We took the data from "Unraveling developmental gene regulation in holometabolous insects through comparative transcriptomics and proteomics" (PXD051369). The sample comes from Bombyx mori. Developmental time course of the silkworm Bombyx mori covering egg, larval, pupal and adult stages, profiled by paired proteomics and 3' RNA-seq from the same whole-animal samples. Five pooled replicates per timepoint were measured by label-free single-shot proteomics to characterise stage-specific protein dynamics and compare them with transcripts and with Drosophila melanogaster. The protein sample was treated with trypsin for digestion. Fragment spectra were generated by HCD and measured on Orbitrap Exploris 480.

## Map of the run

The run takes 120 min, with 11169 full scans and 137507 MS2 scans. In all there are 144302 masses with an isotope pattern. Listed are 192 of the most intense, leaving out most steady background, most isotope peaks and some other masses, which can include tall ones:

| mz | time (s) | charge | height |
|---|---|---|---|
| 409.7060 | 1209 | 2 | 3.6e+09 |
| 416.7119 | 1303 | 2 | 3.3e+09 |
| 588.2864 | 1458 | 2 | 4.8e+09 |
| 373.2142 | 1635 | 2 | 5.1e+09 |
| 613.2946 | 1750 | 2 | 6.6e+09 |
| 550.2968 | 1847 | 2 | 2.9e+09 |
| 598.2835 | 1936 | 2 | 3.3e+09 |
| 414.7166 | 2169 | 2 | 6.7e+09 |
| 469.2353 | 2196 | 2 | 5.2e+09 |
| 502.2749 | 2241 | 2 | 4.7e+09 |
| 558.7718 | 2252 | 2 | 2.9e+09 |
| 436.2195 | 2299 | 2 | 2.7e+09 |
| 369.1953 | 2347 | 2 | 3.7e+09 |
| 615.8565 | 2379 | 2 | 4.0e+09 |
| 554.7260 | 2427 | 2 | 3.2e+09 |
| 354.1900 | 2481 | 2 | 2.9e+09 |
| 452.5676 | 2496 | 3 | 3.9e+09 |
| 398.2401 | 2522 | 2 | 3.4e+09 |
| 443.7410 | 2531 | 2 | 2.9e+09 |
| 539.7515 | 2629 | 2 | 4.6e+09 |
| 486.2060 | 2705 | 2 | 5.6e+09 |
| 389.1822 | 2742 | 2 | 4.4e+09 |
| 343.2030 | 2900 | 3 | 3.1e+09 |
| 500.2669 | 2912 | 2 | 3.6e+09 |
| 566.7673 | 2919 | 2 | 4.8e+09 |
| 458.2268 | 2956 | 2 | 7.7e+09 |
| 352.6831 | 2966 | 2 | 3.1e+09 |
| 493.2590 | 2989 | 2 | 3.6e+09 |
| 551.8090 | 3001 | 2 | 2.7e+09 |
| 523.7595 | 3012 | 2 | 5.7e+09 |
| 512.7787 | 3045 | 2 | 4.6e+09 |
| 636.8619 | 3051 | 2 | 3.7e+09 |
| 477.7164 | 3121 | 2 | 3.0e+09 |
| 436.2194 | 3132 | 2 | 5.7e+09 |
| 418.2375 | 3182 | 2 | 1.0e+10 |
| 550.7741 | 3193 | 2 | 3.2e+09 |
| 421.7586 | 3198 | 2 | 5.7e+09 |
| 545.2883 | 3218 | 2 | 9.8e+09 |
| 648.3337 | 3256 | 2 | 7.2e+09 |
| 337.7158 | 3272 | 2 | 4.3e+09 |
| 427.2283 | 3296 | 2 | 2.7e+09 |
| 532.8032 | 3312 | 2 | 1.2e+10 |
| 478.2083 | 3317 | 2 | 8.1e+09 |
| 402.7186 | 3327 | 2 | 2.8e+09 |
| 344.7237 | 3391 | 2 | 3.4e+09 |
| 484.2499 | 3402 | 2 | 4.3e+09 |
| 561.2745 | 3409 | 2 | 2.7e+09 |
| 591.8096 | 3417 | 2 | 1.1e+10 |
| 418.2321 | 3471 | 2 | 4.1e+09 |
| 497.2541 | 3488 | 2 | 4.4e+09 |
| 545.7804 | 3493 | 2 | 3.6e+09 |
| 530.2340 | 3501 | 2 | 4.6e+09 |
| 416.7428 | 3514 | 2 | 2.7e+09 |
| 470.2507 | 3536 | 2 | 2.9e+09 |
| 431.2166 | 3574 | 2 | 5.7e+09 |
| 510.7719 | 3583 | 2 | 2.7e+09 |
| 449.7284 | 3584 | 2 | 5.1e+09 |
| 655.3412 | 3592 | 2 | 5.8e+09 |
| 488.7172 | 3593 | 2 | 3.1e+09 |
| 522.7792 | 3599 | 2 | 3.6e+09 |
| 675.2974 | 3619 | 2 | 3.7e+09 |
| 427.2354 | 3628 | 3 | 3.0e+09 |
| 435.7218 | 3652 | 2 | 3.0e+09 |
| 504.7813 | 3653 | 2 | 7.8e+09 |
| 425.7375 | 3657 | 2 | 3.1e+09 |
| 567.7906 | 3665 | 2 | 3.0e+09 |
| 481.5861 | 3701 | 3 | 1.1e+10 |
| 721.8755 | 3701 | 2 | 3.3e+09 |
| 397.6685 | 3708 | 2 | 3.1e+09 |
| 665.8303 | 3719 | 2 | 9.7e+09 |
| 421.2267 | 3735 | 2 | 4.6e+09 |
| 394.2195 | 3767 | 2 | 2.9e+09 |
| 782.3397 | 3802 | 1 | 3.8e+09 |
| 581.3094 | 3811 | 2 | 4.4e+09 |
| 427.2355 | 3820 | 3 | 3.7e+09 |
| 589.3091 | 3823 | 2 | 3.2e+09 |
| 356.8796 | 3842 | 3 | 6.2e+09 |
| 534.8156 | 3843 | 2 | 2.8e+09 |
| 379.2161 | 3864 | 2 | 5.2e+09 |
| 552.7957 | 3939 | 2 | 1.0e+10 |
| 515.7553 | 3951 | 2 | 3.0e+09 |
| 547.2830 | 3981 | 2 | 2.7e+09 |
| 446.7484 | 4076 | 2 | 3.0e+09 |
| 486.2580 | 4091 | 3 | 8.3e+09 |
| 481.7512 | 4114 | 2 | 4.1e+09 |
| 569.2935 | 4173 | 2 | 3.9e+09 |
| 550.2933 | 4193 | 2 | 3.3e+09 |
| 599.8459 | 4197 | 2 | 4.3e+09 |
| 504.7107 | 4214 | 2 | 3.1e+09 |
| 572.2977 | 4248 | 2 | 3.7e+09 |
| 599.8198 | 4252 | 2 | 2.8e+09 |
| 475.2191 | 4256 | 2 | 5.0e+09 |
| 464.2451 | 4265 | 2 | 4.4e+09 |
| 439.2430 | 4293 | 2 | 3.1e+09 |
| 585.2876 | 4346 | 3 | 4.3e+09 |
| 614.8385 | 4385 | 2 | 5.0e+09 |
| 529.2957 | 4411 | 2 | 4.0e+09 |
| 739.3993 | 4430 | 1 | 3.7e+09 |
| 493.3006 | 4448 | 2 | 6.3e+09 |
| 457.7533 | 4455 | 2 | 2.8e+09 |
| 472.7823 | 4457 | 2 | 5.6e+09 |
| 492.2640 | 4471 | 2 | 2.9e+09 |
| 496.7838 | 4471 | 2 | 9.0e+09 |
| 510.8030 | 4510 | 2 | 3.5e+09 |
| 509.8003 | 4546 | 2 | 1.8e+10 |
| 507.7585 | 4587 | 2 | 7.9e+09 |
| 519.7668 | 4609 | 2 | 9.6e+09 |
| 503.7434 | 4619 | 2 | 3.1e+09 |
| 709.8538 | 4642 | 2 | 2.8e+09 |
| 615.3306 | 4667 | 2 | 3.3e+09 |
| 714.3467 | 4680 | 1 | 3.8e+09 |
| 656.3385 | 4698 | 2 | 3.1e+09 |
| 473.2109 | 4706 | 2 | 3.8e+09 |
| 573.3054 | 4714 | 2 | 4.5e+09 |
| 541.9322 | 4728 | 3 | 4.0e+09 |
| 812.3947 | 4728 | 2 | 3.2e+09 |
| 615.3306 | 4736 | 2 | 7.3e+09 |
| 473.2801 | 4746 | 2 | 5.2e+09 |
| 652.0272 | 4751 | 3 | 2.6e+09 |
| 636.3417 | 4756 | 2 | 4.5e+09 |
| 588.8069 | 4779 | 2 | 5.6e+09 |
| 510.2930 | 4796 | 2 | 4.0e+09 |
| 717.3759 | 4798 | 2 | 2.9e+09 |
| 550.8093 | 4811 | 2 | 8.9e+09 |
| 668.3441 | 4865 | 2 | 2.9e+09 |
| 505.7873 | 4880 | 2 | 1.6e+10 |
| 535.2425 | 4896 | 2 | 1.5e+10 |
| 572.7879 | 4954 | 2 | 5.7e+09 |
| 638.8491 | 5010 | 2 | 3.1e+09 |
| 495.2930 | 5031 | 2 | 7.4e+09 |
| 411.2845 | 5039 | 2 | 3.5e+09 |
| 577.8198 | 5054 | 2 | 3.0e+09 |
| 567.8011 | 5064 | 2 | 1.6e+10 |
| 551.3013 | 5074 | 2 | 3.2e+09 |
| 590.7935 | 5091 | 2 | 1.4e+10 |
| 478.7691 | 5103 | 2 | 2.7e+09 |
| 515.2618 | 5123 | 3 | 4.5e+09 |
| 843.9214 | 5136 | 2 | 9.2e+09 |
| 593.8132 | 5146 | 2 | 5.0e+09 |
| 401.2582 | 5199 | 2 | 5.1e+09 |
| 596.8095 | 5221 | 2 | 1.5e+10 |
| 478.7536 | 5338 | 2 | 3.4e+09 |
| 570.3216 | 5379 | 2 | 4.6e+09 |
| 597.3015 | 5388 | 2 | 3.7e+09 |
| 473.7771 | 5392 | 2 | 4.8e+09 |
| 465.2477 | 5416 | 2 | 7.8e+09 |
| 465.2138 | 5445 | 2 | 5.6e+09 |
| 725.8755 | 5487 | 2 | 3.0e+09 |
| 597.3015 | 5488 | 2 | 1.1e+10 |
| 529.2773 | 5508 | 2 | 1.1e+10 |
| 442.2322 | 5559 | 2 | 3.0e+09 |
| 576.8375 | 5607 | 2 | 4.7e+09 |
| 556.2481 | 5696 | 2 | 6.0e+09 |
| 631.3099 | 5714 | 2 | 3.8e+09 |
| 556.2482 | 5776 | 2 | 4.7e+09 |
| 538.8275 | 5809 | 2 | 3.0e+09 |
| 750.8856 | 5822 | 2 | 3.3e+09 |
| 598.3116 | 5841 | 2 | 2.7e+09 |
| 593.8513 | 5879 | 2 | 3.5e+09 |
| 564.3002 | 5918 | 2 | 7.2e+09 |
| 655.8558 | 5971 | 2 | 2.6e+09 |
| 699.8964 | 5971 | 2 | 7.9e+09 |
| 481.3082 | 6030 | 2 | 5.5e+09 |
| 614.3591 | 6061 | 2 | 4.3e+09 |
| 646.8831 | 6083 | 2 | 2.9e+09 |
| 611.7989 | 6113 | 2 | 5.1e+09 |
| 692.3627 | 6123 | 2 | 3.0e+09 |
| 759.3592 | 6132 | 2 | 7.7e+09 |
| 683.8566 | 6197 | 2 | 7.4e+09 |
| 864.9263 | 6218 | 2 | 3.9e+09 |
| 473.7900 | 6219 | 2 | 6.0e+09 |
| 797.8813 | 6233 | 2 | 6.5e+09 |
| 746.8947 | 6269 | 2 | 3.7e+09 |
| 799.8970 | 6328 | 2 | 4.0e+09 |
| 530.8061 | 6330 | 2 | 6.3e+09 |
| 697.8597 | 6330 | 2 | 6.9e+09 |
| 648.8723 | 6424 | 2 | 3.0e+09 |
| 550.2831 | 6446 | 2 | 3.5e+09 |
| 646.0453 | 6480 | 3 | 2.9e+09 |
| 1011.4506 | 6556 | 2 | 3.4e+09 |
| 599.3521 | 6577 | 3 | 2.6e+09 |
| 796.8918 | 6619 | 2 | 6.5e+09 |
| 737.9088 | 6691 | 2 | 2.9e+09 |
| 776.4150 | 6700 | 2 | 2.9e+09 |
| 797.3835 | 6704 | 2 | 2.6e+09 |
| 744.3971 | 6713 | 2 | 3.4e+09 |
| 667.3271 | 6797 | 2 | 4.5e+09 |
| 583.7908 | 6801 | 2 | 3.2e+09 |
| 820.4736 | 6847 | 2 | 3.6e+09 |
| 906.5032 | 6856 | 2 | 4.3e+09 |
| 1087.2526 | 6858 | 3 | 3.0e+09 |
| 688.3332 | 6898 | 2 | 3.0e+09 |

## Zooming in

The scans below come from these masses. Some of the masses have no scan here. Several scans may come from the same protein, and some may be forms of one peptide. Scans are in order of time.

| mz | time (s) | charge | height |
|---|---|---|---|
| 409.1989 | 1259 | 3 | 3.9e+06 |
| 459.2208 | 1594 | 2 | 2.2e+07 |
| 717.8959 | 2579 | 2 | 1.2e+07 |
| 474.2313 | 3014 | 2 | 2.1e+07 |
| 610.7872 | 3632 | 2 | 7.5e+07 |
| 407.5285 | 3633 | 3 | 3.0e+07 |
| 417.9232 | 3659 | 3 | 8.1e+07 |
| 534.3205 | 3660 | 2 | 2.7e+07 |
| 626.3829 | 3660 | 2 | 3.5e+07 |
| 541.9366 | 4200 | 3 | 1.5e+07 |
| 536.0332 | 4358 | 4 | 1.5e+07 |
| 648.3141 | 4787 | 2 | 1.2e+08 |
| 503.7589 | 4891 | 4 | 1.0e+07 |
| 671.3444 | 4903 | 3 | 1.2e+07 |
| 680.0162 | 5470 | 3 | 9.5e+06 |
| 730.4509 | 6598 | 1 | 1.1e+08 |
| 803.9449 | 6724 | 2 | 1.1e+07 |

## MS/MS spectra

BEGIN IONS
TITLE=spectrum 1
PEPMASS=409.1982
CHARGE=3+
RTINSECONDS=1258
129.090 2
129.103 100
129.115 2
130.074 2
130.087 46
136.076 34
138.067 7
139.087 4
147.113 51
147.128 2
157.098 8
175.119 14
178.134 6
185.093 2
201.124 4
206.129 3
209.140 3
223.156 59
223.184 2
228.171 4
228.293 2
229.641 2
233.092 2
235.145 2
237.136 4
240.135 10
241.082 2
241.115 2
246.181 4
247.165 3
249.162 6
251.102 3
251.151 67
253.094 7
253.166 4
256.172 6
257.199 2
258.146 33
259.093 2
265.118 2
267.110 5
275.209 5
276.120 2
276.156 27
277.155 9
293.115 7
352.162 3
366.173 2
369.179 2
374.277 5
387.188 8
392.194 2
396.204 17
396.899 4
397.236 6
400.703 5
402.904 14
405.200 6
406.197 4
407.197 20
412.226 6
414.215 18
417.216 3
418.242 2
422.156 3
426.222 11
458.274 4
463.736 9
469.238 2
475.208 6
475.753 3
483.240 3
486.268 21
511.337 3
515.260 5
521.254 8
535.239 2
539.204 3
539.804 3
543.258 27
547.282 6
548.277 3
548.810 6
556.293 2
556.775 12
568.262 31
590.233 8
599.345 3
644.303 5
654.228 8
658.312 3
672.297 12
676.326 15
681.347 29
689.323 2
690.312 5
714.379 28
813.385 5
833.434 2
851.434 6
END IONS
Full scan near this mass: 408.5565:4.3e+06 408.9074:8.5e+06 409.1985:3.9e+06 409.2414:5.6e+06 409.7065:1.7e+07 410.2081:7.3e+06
Annotated peaks: 175.119 y1 +R; 418.242 y3 +KD; 547.282 y4 +E; 676.326 y5 +E; 813.385 y6 +H; 407.197 y6²⁺; 463.736 y7²⁺ +L; 521.254 y8²⁺ +D; 556.775 y9²⁺ +A; 185.093 b2 +[Acetyl]-AA; 658.312 y5-H2O; 157.098 a2; 129.115 R immonium
Peptide call: [Acetyl]-AADLHEEKDR (prob. 0.35)

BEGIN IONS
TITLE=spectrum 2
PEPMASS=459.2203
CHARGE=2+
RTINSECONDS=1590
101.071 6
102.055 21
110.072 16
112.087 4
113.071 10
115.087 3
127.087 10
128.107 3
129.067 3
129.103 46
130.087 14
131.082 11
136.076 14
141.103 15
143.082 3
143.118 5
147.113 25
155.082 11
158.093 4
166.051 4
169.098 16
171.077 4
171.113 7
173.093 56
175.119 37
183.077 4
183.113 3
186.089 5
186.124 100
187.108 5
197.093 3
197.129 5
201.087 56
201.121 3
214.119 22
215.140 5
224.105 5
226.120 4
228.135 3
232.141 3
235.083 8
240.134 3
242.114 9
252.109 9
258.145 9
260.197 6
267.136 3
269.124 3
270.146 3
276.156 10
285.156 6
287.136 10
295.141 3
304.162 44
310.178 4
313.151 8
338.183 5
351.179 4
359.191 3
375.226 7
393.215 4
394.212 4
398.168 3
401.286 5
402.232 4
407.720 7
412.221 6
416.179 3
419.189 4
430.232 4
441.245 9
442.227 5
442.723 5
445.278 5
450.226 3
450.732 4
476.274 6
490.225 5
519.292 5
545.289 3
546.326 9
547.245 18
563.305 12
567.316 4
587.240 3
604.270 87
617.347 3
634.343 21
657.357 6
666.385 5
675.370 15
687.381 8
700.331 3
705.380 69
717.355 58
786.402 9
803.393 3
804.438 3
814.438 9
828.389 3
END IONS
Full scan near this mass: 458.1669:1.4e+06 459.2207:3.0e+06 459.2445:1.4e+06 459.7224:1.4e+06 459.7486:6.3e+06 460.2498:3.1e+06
Annotated peaks: 175.119 y1 +R; 304.162 y2 +E; 419.189 y3 +D; 490.225 y4 +A; 547.245 y5 +G; 604.270 y6 +G; 717.355 y7 +L; 201.087 b2 +AE; 158.093 y1-NH3; 287.136 y2-NH3; 587.240 y6-NH3; 700.331 y7-NH3; 828.389 y8-H2O; 183.077 b2-H2O; 173.093 a2; 186.089 int GGA; 228.135 int LGG; 102.055 E immonium; 112.087 R-NH3 immonium
Peptide call: AELGGADER (prob. 0.99)
Probable co-eluting peptide: NVAASTVEK (2+, m/z 459.75): 147.113 y1; 214.119 b2; 276.156 y2; 285.156 b3; 375.226 y3; 476.274 y4; 563.305 y5; 634.343 y6; 705.380 y7

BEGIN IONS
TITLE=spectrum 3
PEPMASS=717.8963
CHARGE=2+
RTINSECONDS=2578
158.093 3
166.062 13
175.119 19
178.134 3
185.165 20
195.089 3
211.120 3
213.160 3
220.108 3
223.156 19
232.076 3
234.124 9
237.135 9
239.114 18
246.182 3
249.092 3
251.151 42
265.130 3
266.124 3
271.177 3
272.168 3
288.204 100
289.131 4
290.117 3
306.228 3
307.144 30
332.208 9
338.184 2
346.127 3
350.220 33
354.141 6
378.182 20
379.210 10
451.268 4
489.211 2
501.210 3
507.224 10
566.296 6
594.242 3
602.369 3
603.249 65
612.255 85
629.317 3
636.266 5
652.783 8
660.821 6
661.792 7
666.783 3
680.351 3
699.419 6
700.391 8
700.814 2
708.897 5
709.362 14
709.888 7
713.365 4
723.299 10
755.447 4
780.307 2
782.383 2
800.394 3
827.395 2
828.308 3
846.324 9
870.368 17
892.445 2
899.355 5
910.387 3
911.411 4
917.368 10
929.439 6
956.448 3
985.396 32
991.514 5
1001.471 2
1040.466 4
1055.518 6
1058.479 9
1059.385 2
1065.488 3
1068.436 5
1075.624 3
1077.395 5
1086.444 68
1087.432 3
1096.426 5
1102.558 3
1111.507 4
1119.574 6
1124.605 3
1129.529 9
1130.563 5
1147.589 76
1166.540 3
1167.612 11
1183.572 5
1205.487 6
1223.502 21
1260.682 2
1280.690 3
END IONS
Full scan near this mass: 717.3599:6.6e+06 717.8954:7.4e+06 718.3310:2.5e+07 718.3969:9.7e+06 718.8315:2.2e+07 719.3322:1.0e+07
Annotated peaks: 175.119 y1 +R; 288.204 y2 +L; 755.447 y7; 251.151 b2 +HI; 338.184 b3 +S; 680.351 b6 +GER; 1147.589 b11; 1260.682 b12 +L; 158.093 y1-NH3; 271.177 y2-NH3; 1167.612 y11-NH3; 1280.690 y12-NH3; 1130.563 b11-NH3; 223.156 a2; 708.897 precursor-H2O²⁺
Peptide call: HISGERPLAADLR (prob. 0.55)
Probable co-eluting peptide: LVHTDFSEEAC[Carbamidomethyl]K (2+, m/z 718.33): 213.160 b2; 307.144 y2; 350.220 b3; 378.182 y3; 451.268 b4; 507.224 y4; 566.296 b5; 636.266 y5; 713.365 b6; 723.299 y6; 800.394 b7; 870.368 y7; 929.439 b8; 985.396 y8; 1058.479 b9; 1086.444 y9; 1223.502 y10

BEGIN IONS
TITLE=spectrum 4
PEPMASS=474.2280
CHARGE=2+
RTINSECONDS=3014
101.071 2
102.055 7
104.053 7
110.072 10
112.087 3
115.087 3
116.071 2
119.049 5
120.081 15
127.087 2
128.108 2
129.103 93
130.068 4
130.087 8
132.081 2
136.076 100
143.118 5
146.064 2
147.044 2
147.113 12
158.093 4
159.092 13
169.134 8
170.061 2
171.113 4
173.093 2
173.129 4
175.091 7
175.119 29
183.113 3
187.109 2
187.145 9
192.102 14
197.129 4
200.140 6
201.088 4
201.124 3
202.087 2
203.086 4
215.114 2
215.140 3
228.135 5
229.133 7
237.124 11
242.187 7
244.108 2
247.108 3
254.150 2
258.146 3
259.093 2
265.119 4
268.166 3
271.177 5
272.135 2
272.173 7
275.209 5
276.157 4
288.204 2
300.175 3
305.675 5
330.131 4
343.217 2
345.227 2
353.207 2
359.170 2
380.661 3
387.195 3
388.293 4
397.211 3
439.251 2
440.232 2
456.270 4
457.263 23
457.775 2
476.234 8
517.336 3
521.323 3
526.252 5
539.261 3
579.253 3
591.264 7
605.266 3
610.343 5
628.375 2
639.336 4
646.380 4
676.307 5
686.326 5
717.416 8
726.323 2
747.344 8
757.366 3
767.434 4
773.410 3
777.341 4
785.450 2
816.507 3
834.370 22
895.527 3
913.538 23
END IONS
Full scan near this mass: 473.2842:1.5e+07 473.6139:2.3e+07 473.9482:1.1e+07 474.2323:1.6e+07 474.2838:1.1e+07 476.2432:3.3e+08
Annotated peaks: 147.113 y1 +K; 276.157 y2 +E; 476.234 y4 +AE; 591.264 y5 +D; 777.341 y6 +W; 834.370 y7 +G; 171.113 b2 +LG; 129.103 y1-H2O; 130.087 y1-NH3; 258.146 y2-H2O; 380.661 y6-NH3²⁺; 143.118 a2; 102.055 E immonium; 159.092 W immonium
Peptide call: LGWDAEEK (prob. 0.90)

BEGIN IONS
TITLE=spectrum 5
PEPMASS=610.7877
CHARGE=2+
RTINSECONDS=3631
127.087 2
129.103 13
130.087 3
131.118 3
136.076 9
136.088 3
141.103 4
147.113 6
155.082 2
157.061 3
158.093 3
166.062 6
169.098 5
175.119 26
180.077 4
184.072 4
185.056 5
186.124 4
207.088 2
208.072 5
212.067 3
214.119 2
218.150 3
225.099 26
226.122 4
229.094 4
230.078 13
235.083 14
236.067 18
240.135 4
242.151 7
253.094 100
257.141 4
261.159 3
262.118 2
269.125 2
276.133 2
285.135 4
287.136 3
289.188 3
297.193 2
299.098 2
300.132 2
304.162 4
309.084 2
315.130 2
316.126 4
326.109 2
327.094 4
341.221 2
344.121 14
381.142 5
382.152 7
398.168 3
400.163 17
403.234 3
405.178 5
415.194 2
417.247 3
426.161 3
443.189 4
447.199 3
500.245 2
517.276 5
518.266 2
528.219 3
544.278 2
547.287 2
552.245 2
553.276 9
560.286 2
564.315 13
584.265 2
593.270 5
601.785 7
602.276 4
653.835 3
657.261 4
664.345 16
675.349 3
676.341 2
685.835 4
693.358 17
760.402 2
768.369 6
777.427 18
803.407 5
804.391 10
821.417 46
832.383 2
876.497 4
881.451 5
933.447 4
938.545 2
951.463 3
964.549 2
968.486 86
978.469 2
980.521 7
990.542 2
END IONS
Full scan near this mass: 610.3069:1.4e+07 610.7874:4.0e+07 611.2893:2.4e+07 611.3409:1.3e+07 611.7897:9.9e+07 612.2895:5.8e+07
Annotated peaks: 175.119 y1 +R; 304.162 y2 +E; 417.247 y3 +I; 564.315 y4 +F; 693.358 y5 +E; 821.417 y6 +Q; 968.486 y7 +F; 553.276 y8²⁺ +H; 253.094 b2 +DH; 400.163 b3 +F; 528.219 b4 +Q; 657.261 b5 +E; 158.093 y1-NH3; 287.136 y2-NH3; 547.287 y4-NH3; 675.349 y5-H2O; 803.407 y6-H2O; 804.391 y6-NH3; 951.463 y7-NH3; 235.083 b2-H2O; 382.152 b3-H2O; 225.099 a2; 601.785 precursor-H2O²⁺; 602.276 precursor-NH3²⁺; 257.141 int HF-CO; 261.159 int FI; 276.133 int FQ; 285.135 int HF; 405.178 int FQE; 518.266 int QEFI; 552.245 int FQEF
Peptide call: DHFQEFIER (prob. 0.99)

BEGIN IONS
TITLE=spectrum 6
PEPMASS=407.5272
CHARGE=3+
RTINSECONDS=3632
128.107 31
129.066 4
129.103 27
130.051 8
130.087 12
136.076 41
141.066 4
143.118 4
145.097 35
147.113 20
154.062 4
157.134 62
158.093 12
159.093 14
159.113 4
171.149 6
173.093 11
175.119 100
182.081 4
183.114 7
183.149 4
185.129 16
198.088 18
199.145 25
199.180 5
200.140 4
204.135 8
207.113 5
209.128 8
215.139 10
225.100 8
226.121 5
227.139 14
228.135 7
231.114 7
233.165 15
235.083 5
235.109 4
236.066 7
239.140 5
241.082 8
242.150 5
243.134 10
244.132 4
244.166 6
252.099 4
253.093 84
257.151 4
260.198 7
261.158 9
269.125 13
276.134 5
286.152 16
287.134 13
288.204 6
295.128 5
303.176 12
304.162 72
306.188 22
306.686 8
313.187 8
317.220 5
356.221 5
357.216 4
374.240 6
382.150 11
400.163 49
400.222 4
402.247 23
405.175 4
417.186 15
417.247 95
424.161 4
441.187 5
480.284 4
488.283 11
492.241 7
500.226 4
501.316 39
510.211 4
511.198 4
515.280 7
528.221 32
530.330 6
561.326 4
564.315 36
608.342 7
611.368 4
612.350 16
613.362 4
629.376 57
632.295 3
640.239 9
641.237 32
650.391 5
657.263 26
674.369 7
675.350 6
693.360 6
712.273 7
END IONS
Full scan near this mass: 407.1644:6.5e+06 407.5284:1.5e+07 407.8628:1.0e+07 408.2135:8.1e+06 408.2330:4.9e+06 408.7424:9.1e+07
The same neutral mass as scan 5, at another charge and at about the same time. Recurring here: scan 5's b3, b4, b5, y1, y2, y3, y4 and y5.
Annotated peaks: 175.119 y1 +R; 304.162 y2 +E; 417.247 y3 +I; 209.128 y3²⁺; 564.315 y4 +F; 693.360 y5 +E; 253.093 b2 +DH; 400.163 b3 +F; 528.221 b4 +Q; 657.263 b5 +E; 158.093 y1-NH3; 286.152 y2-H2O; 287.134 y2-NH3; 400.222 y3-NH3; 675.350 y5-H2O; 235.083 b2-H2O; 382.150 b3-H2O; 510.211 b4-H2O; 511.198 b4-NH3; 640.239 b5-NH3; 225.100 a2; 500.226 a4; 215.139 int IE-CO; 233.165 int FI-CO; 243.134 int IE; 261.158 int FI; 276.134 int FQ; 405.175 int FQE
Peptide call: DHFQEFIER (prob. 0.99)

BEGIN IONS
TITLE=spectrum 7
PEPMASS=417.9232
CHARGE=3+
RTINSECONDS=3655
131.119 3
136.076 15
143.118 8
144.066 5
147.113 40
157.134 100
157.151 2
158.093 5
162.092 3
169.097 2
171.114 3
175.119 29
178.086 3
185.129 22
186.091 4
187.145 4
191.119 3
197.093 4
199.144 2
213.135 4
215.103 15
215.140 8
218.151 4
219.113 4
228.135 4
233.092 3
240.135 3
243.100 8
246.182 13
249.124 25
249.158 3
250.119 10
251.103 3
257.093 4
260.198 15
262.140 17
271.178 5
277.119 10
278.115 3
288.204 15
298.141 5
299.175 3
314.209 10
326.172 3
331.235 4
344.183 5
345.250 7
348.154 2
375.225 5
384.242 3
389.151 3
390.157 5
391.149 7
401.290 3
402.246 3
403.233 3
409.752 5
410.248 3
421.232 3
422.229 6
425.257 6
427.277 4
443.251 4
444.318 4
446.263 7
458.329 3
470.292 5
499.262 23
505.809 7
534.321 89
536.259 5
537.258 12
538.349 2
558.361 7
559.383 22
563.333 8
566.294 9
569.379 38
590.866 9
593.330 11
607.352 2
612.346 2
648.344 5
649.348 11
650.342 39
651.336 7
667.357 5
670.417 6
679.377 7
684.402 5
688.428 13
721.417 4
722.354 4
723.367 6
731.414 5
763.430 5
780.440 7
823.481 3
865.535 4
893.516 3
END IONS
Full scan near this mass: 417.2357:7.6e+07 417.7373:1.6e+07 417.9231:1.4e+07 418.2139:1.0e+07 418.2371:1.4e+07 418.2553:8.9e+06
Annotated peaks: 175.119 y1 +R; 288.204 y2 +L; 401.290 y3 +L; 569.379 y5 +PA; 684.402 y6 +D; 470.292 y8²⁺ +VR; 505.809 y9²⁺ +A; 534.321 y10²⁺ +G; 590.866 y11²⁺ +L; 185.129 b2 +AL; 780.440 b8; 158.093 y1-NH3; 271.178 y2-NH3; 823.481 y7-NH3; 157.134 a2; 228.135 int GAV
Peptide call: ALGAVRDPALLR (prob. 0.99)

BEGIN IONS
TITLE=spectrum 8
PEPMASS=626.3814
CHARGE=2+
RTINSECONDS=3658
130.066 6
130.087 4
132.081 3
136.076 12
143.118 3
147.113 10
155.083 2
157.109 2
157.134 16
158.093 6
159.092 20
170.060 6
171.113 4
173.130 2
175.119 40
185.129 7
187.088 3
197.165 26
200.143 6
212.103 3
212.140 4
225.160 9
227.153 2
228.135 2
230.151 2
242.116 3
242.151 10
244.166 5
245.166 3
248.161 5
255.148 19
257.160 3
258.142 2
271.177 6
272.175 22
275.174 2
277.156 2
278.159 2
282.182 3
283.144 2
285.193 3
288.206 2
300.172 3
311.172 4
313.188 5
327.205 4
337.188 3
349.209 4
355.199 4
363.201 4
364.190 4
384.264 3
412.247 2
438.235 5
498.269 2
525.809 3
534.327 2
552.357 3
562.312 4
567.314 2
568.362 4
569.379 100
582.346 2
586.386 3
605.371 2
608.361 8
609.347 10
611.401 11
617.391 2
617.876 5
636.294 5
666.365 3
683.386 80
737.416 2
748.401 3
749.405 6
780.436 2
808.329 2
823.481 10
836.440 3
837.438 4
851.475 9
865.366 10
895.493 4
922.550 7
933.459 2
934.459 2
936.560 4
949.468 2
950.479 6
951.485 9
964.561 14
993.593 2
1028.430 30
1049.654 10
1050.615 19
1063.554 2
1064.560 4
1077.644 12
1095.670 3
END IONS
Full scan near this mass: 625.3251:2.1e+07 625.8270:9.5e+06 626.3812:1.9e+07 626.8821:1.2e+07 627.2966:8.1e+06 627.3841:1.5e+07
Same neutral mass as scan 7, at another charge and at about the same time. Shared peaks include that scan's b2, b8, y1, y2, y5 and y10²⁺.
Annotated peaks: 175.119 y1 +R; 288.206 y2 +L; 569.379 y5 +PAL; 534.327 y10²⁺; 185.129 b2 +AL; 242.151 b3 +G; 313.188 b4 +A; 568.362 b6 +VR; 683.386 b7 +D; 780.436 b8 +P; 851.475 b9 +A; 964.561 b10 +L; 1077.644 b11 +L; 157.109 y1-H2O; 158.093 y1-NH3; 271.177 y2-NH3; 384.264 y3-NH3; 552.357 y5-NH3; 823.481 y7-NH3; 922.550 y8-NH3; 993.593 y9-NH3; 1050.615 y10-NH3; 525.809 y10-NH3²⁺; 582.346 y11-NH3²⁺; 666.365 b7-NH3; 157.134 a2; 285.193 a4; 936.560 a10; 1049.654 a11; 143.118 int LG-CO; 171.113 int LG; 228.135 int GAV; 282.182 int PAL
Peptide call: ALGAVRDPALLR (prob. 0.99)

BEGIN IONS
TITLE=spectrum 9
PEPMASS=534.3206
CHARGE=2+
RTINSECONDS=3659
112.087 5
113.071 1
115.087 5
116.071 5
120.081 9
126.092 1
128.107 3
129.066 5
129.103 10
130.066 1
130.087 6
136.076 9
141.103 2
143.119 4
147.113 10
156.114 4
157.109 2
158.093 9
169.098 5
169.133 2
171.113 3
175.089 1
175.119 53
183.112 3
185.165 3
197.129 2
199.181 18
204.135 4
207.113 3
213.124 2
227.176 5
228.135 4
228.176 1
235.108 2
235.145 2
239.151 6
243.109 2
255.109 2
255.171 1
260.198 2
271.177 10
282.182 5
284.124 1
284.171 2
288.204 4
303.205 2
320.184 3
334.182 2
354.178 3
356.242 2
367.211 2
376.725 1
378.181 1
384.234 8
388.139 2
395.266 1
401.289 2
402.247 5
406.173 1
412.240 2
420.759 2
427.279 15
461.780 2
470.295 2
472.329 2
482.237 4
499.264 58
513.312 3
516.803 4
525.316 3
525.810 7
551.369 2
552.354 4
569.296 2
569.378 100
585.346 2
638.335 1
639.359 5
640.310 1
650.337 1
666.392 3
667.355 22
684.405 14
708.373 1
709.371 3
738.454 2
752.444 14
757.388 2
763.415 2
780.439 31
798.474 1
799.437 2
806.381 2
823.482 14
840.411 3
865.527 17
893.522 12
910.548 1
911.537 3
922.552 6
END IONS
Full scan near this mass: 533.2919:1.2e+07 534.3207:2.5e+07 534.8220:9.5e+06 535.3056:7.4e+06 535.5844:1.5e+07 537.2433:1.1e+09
Relative to scan 7, the neutral mass is about 184.12 Da lighter. The two peak together, so the shorter may have broken off the longer in the ion source. Shared peaks include scan 7's y1, y2, y3, y5, y6 and y8²⁺.
Annotated peaks: 175.119 y1 +R; 288.204 y2 +L; 401.289 y3 +L; 472.329 y4 +A; 569.378 y5 +P; 684.405 y6 +D; 420.759 y7²⁺ +R; 470.295 y8²⁺ +V; 129.066 b2 +GA; 228.135 b3 +V; 384.234 b4 +R; 499.264 b5 +D; 667.355 b7 +PA; 334.182 b7²⁺; 780.439 b8 +L; 893.522 b9 +L; 157.109 y1-H2O; 158.093 y1-NH3; 271.177 y2-NH3; 552.354 y5-NH3; 666.392 y6-H2O; 823.482 y7-NH3; 412.240 y7-NH3²⁺; 922.552 y8-NH3; 461.780 y8-NH3²⁺; 367.211 b4-NH3; 482.237 b5-NH3; 763.415 b8-NH3; 356.242 a4; 639.359 a7; 752.444 a8; 865.527 a9; 525.316 precursor-H2O²⁺; 525.810 precursor-NH3²⁺; 141.103 int PA-CO; 143.119 int AV-CO; 169.098 int PA; 171.113 int AV; 199.181 int LL-CO; 227.176 int LL; 282.182 int PAL; 284.124 int DPA; 395.266 int PALL; 112.087 R-NH3 immonium
Peptide call: GAVRDPALLR (prob. 0.99)

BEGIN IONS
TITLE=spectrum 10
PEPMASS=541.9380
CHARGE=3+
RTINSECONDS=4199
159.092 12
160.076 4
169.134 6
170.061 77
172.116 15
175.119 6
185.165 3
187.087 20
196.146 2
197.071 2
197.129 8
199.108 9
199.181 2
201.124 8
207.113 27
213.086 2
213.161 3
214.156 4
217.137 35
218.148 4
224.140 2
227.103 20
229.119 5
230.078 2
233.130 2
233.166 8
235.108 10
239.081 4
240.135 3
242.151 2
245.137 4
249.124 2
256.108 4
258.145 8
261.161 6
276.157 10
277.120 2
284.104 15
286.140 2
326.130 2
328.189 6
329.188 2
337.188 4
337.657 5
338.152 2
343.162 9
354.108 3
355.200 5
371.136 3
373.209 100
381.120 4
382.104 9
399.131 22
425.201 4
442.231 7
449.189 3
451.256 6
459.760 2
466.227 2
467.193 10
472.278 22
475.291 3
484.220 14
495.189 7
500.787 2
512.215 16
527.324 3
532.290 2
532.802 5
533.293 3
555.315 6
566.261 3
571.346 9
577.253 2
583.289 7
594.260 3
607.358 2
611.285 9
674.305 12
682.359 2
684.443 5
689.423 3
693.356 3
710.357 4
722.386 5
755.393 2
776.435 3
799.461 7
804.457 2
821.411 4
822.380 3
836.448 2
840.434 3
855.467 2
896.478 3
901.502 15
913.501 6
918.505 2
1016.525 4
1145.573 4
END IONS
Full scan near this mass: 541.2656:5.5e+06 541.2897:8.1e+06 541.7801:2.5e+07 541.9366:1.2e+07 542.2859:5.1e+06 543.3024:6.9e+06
Annotated peaks: 218.148 y2 +AK; 475.291 y4 +KE; 689.423 y6 +TI; 804.457 y7 +D; 901.502 y8 +P; 451.256 y8²⁺; 1016.525 y9 +D; 1145.573 y10 +E; 201.124 y2-NH3; 329.188 y3-H2O; 571.346 y5-NH3; 217.137 a2
Peptide call: MISFEDPDTIKEAK (prob. 0.90)

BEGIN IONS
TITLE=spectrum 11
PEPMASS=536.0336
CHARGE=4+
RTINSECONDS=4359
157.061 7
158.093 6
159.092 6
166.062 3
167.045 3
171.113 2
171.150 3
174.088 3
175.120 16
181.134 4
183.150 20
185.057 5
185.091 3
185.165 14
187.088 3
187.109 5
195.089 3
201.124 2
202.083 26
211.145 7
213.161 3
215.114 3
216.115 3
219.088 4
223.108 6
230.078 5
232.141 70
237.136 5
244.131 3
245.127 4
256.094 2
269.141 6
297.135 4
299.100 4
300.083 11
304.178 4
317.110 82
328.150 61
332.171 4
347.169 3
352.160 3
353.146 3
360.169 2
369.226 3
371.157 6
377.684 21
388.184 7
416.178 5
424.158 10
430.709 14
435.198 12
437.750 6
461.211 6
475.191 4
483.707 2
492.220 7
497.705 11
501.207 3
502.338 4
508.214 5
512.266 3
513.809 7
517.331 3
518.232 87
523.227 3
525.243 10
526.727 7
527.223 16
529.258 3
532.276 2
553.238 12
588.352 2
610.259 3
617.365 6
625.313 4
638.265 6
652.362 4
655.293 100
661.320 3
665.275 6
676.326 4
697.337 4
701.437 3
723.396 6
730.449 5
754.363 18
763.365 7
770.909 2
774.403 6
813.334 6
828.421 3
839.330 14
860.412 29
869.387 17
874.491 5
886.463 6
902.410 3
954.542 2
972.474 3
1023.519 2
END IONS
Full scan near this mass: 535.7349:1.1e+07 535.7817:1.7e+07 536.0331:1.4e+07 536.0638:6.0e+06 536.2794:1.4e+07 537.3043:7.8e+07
Annotated peaks: 175.120 y1 +R; 502.338 y4 +TLL; 617.365 y5 +D; 730.449 y6 +L; 954.542 y8 +SH; 770.909 y13²⁺; 828.421 y14²⁺ +D; 158.093 y1-NH3; 159.092 W immonium
Peptide call: KLGWDAEEKESHLDTLLR with an M+1 precursor (prob. 0.70)

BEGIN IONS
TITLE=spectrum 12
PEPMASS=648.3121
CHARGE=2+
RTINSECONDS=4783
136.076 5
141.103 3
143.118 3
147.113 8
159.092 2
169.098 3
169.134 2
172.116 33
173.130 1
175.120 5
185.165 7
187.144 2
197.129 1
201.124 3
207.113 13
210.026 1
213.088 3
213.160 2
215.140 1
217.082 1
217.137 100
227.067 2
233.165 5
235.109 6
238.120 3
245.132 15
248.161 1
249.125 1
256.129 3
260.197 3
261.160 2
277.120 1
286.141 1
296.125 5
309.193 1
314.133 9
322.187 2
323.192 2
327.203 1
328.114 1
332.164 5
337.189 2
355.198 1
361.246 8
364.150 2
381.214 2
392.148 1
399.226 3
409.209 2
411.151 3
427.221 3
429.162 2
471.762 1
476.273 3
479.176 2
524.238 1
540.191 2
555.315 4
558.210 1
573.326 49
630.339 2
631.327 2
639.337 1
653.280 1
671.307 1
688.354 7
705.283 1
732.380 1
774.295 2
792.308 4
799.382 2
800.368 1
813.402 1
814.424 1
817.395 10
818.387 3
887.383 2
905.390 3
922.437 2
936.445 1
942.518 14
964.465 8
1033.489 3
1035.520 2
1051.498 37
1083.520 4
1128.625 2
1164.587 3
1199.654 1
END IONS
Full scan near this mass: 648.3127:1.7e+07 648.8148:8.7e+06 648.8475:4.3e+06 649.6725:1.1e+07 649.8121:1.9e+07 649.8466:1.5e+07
Compared with scan 10, this peptide measures about 328.18 Da lighter. Shifted by that mass: that scan's y4 to 147.113 (y1 here), y6 to 361.246 (y3 here), y7 to 476.273 (y4 here), y8 to 573.326 (y5 here), y9 to 688.354 (y6 here).
Annotated peaks: 147.113 y1 +K; 260.197 y2 +I; 361.246 y3 +T; 476.273 y4 +D; 573.326 y5 +P; 688.354 y6 +D; 817.395 y7 +E; 964.465 y8 +F; 1051.498 y9 +S; 1164.587 y10 +I; 245.132 b2 +MI; 332.164 b3 +S; 555.315 y5-H2O; 799.382 y7-H2O; 800.368 y7-NH3; 1033.489 y9-H2O; 217.137 a2; 173.130 int IS-CO; 187.144 int TI-CO; 197.129 int TI-H2O; 201.124 int IS; 207.113 int SF-CO; 213.088 int DP; 215.140 int TI; 217.082 int DT; 235.109 int SF; 249.125 int FE-CO; 277.120 int FE; 296.125 int PDT-H2O; 314.133 int PDT; 328.114 int DPD; 364.150 int SFE; 392.148 int FED; 427.221 int PDTI; 429.162 int DPDT; 479.176 int SFED
Peptide call: MISFEDPDTIK (prob. 0.99)

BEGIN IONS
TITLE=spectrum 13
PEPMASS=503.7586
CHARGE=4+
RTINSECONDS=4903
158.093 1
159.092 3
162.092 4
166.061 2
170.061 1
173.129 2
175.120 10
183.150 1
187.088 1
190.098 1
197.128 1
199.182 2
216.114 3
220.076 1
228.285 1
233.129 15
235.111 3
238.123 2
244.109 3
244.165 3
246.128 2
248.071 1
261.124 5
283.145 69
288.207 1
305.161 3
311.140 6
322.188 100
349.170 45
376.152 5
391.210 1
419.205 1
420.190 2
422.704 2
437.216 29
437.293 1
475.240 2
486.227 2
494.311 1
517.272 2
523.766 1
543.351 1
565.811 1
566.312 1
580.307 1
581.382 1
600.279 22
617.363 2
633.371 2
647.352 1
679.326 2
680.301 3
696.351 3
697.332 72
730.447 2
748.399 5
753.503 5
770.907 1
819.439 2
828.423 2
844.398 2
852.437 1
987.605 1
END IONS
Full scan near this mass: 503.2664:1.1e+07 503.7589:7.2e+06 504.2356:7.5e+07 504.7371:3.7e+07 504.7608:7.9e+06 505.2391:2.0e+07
Annotated peaks: 175.120 y1 +R; 288.207 y2 +L; 617.363 y5 +DTL; 730.447 y6 +L; 770.907 y13²⁺; 828.423 y14²⁺ +D; 158.093 y1-NH3; 159.092 W immonium
Peptide call: LGWDAEEKESHLDTLLR (prob. 0.90)

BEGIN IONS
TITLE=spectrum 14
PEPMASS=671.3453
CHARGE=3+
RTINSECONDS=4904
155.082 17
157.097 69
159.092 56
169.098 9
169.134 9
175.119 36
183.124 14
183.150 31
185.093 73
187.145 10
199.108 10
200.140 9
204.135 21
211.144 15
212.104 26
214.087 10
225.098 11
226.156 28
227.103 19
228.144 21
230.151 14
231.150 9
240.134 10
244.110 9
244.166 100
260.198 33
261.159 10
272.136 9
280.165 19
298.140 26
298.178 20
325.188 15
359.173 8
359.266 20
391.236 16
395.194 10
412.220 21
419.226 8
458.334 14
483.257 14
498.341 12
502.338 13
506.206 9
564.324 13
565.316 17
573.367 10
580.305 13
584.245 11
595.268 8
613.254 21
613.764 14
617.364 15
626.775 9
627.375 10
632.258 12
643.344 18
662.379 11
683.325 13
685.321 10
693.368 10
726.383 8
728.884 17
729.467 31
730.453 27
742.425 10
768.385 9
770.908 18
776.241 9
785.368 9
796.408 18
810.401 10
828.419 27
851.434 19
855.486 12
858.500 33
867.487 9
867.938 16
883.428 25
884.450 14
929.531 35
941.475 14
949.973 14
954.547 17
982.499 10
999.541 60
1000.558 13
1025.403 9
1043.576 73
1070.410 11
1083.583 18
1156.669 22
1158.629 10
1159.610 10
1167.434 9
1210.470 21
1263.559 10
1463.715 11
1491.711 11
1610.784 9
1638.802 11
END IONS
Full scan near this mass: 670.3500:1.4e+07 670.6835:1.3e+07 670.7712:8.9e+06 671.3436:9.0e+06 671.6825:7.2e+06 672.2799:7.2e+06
The same neutral mass as scan 13, in a different charge state and at about the same time. Recurring here: that scan's y1, y5, y6, y13²⁺ and y14²⁺.
Annotated peaks: 175.119 y1 +R; 502.338 y4 +TLL; 617.364 y5 +D; 730.453 y6 +L; 954.547 y8 +SH; 1083.583 y9 +E; 770.908 y13²⁺; 828.419 y14²⁺ +D; 949.973 y16²⁺ +GW; 726.383 y12-H2O²⁺; 1638.802 y14-NH3; 159.092 W immonium
Peptide call: LGWDAEEKESHLDTLLR (prob. 0.90)
Probable co-eluting peptide: SPINAEGVDVVLK (2+, m/z 670.87): 185.093 b2; 260.198 y2; 298.178 b3; 359.266 y3; 412.220 b4; 458.334 y4; 483.257 b5; 573.367 y5; 858.500 y8; 929.531 y9; 1043.576 y10; 1156.669 y11

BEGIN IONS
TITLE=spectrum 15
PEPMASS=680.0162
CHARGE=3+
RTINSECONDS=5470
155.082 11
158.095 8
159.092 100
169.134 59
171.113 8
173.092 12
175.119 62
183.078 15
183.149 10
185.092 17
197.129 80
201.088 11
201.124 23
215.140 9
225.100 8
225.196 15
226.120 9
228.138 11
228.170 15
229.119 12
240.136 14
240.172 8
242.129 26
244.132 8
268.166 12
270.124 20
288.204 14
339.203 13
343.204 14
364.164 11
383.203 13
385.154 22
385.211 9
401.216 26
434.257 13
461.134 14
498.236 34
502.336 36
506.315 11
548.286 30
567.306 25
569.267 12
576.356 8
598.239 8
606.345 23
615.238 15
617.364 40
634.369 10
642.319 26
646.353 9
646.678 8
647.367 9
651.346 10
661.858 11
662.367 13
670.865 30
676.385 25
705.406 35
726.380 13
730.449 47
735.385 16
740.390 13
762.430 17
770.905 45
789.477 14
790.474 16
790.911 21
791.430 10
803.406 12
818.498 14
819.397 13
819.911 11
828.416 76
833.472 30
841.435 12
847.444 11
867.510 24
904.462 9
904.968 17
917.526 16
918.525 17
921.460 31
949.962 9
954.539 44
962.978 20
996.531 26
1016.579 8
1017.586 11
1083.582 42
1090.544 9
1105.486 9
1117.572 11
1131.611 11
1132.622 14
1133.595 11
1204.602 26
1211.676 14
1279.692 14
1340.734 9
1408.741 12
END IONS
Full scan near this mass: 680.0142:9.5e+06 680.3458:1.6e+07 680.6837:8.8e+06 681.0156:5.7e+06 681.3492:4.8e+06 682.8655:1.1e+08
Relative to scan 14, the neutral mass is about 26.01 Da heavier. The peaks in common include scan 14's y4, y5, y6, y8, y9, y13²⁺, y14²⁺ and y16²⁺.
Annotated peaks: 175.119 y1 +R; 288.204 y2 +L; 502.336 y4 +TL; 617.364 y5 +D; 730.449 y6 +L; 867.510 y7 +H; 434.257 y7²⁺; 954.539 y8 +S; 1083.582 y9 +E; 1211.676 y10 +K; 606.345 y10²⁺; 670.865 y11²⁺ +E; 735.385 y12²⁺ +E; 770.905 y13²⁺ +A; 828.416 y14²⁺ +D; 921.460 y15²⁺ +W; 949.962 y16²⁺ +G; 197.129 b2 +[Delta:H(2)C(2)]-LG; 498.236 b4 +WD; 569.267 b5 +A; 158.095 y1-NH3; 661.858 y11-H2O²⁺; 726.380 y12-H2O²⁺; 819.911 y14-NH3²⁺; 169.134 a2; 173.092 int AE-CO; 183.078 int AE-H2O; 201.088 int AE; 201.124 int LD-CO; 215.140 int TL; 225.100 int SH; 229.119 int LD; 159.092 W immonium
Peptide call: [Delta:H(2)C(2)]-LGWDAEEKESHLDTLLR (prob. 0.85)

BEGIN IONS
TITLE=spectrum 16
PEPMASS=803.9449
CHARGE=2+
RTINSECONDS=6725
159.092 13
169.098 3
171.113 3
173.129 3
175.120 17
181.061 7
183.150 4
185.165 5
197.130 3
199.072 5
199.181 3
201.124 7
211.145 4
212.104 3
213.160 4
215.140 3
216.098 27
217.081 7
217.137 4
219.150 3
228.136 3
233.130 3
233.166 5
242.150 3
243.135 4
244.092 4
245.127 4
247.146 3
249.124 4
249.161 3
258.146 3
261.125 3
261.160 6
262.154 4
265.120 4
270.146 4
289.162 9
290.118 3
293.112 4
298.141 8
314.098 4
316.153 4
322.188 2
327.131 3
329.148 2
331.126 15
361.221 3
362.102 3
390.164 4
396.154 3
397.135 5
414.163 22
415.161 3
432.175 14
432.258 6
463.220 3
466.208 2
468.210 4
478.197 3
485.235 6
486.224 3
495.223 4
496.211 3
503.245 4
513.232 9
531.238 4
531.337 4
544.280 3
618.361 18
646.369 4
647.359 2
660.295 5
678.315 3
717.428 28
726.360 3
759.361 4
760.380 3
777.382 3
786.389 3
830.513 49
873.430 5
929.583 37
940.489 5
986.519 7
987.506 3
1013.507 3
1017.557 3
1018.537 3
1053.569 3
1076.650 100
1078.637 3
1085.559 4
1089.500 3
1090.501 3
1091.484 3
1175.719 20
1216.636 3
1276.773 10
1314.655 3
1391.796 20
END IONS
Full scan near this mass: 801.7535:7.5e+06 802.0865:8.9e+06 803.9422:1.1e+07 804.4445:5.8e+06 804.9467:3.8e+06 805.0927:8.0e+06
Annotated peaks: 175.120 y1 +R; 262.154 y2 +S; 361.221 y3 +V; 432.258 y4 +A; 618.361 y6 +SV; 717.428 y7 +V; 830.513 y8 +I; 929.583 y9 +V; 1076.650 y10 +F; 1175.719 y11 +V; 1276.773 y12 +T; 1391.796 y13 +D; 216.098 b2 +SQ; 331.126 b3 +D; 432.175 b4 +T; 531.238 b5 +V; 678.315 b6 +F; 777.382 b7 +V; 245.127 y2-NH3; 199.072 b2-NH3; 314.098 b3-NH3; 414.163 b4-H2O; 513.232 b5-H2O; 660.295 b6-H2O; 873.430 b8-NH3; 503.245 a5; 171.113 int VA; 173.129 int TV-CO; 185.165 int VI-CO; 201.124 int TV; 213.160 int VI; 217.081 int DT; 219.150 int VF-CO; 244.092 int QD; 247.146 int VF; 258.146 int SVA; 298.141 int DTV-H2O; 316.153 int DTV; 463.220 int DTVF
Peptide call: SQDTVFVIVSVAVSR (prob. 0.99)

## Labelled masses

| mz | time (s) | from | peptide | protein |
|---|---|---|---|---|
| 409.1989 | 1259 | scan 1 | [Acetyl]-AADLHEEKDR (only a guess) | Aminopeptidase (I3VR81), if the peptide is right |
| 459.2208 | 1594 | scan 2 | AELGGADER | Aminopeptidase (I3VR81) |
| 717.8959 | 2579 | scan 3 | HISGERPLAADLR (uncertain) | Aminopeptidase (I3VR81), if the peptide is right |
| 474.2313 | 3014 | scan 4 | LGWDAEEK | Aminopeptidase (I3VR81) |
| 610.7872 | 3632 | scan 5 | DHFQEFIER | Aminopeptidase (I3VR81) |
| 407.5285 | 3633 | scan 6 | DHFQEFIER | Aminopeptidase (I3VR81) |
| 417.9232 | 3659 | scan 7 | ALGAVRDPALLR | Aminopeptidase (I3VR81) |
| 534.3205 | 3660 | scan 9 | GAVRDPALLR | Aminopeptidase (I3VR81) |
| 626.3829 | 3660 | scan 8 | ALGAVRDPALLR | Aminopeptidase (I3VR81) |
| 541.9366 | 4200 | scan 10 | MISFEDPDTIKEAK | Aminopeptidase (I3VR81) |
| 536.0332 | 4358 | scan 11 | KLGWDAEEKESHLDTLLR with an M+1 precursor (uncertain) | Aminopeptidase (I3VR81), if the peptide is right |
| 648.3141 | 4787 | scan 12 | MISFEDPDTIK | Aminopeptidase (I3VR81) |
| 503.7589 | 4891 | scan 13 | LGWDAEEKESHLDTLLR | Aminopeptidase (I3VR81) |
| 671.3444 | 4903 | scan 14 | LGWDAEEKESHLDTLLR | Aminopeptidase (I3VR81) |
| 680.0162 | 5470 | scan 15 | [Delta:H(2)C(2)]-LGWDAEEKESHLDTLLR | Aminopeptidase (I3VR81) |
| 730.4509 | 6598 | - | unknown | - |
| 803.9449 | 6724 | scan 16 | SQDTVFVIVSVAVSR | Aminopeptidase (I3VR81) |

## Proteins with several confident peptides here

- Scans 2, 4, 5, 6, 7, 8, 9, 10, 12, 13, 14, 15 and 16: 9 peptides of Aminopeptidase (101743240, I3VR81). These scans cover residues 722-738, 745-758, 782-790, 814-825, 838-852 and 864-872 of its 944 residues. Scans 1, 3 and 11 may belong here too.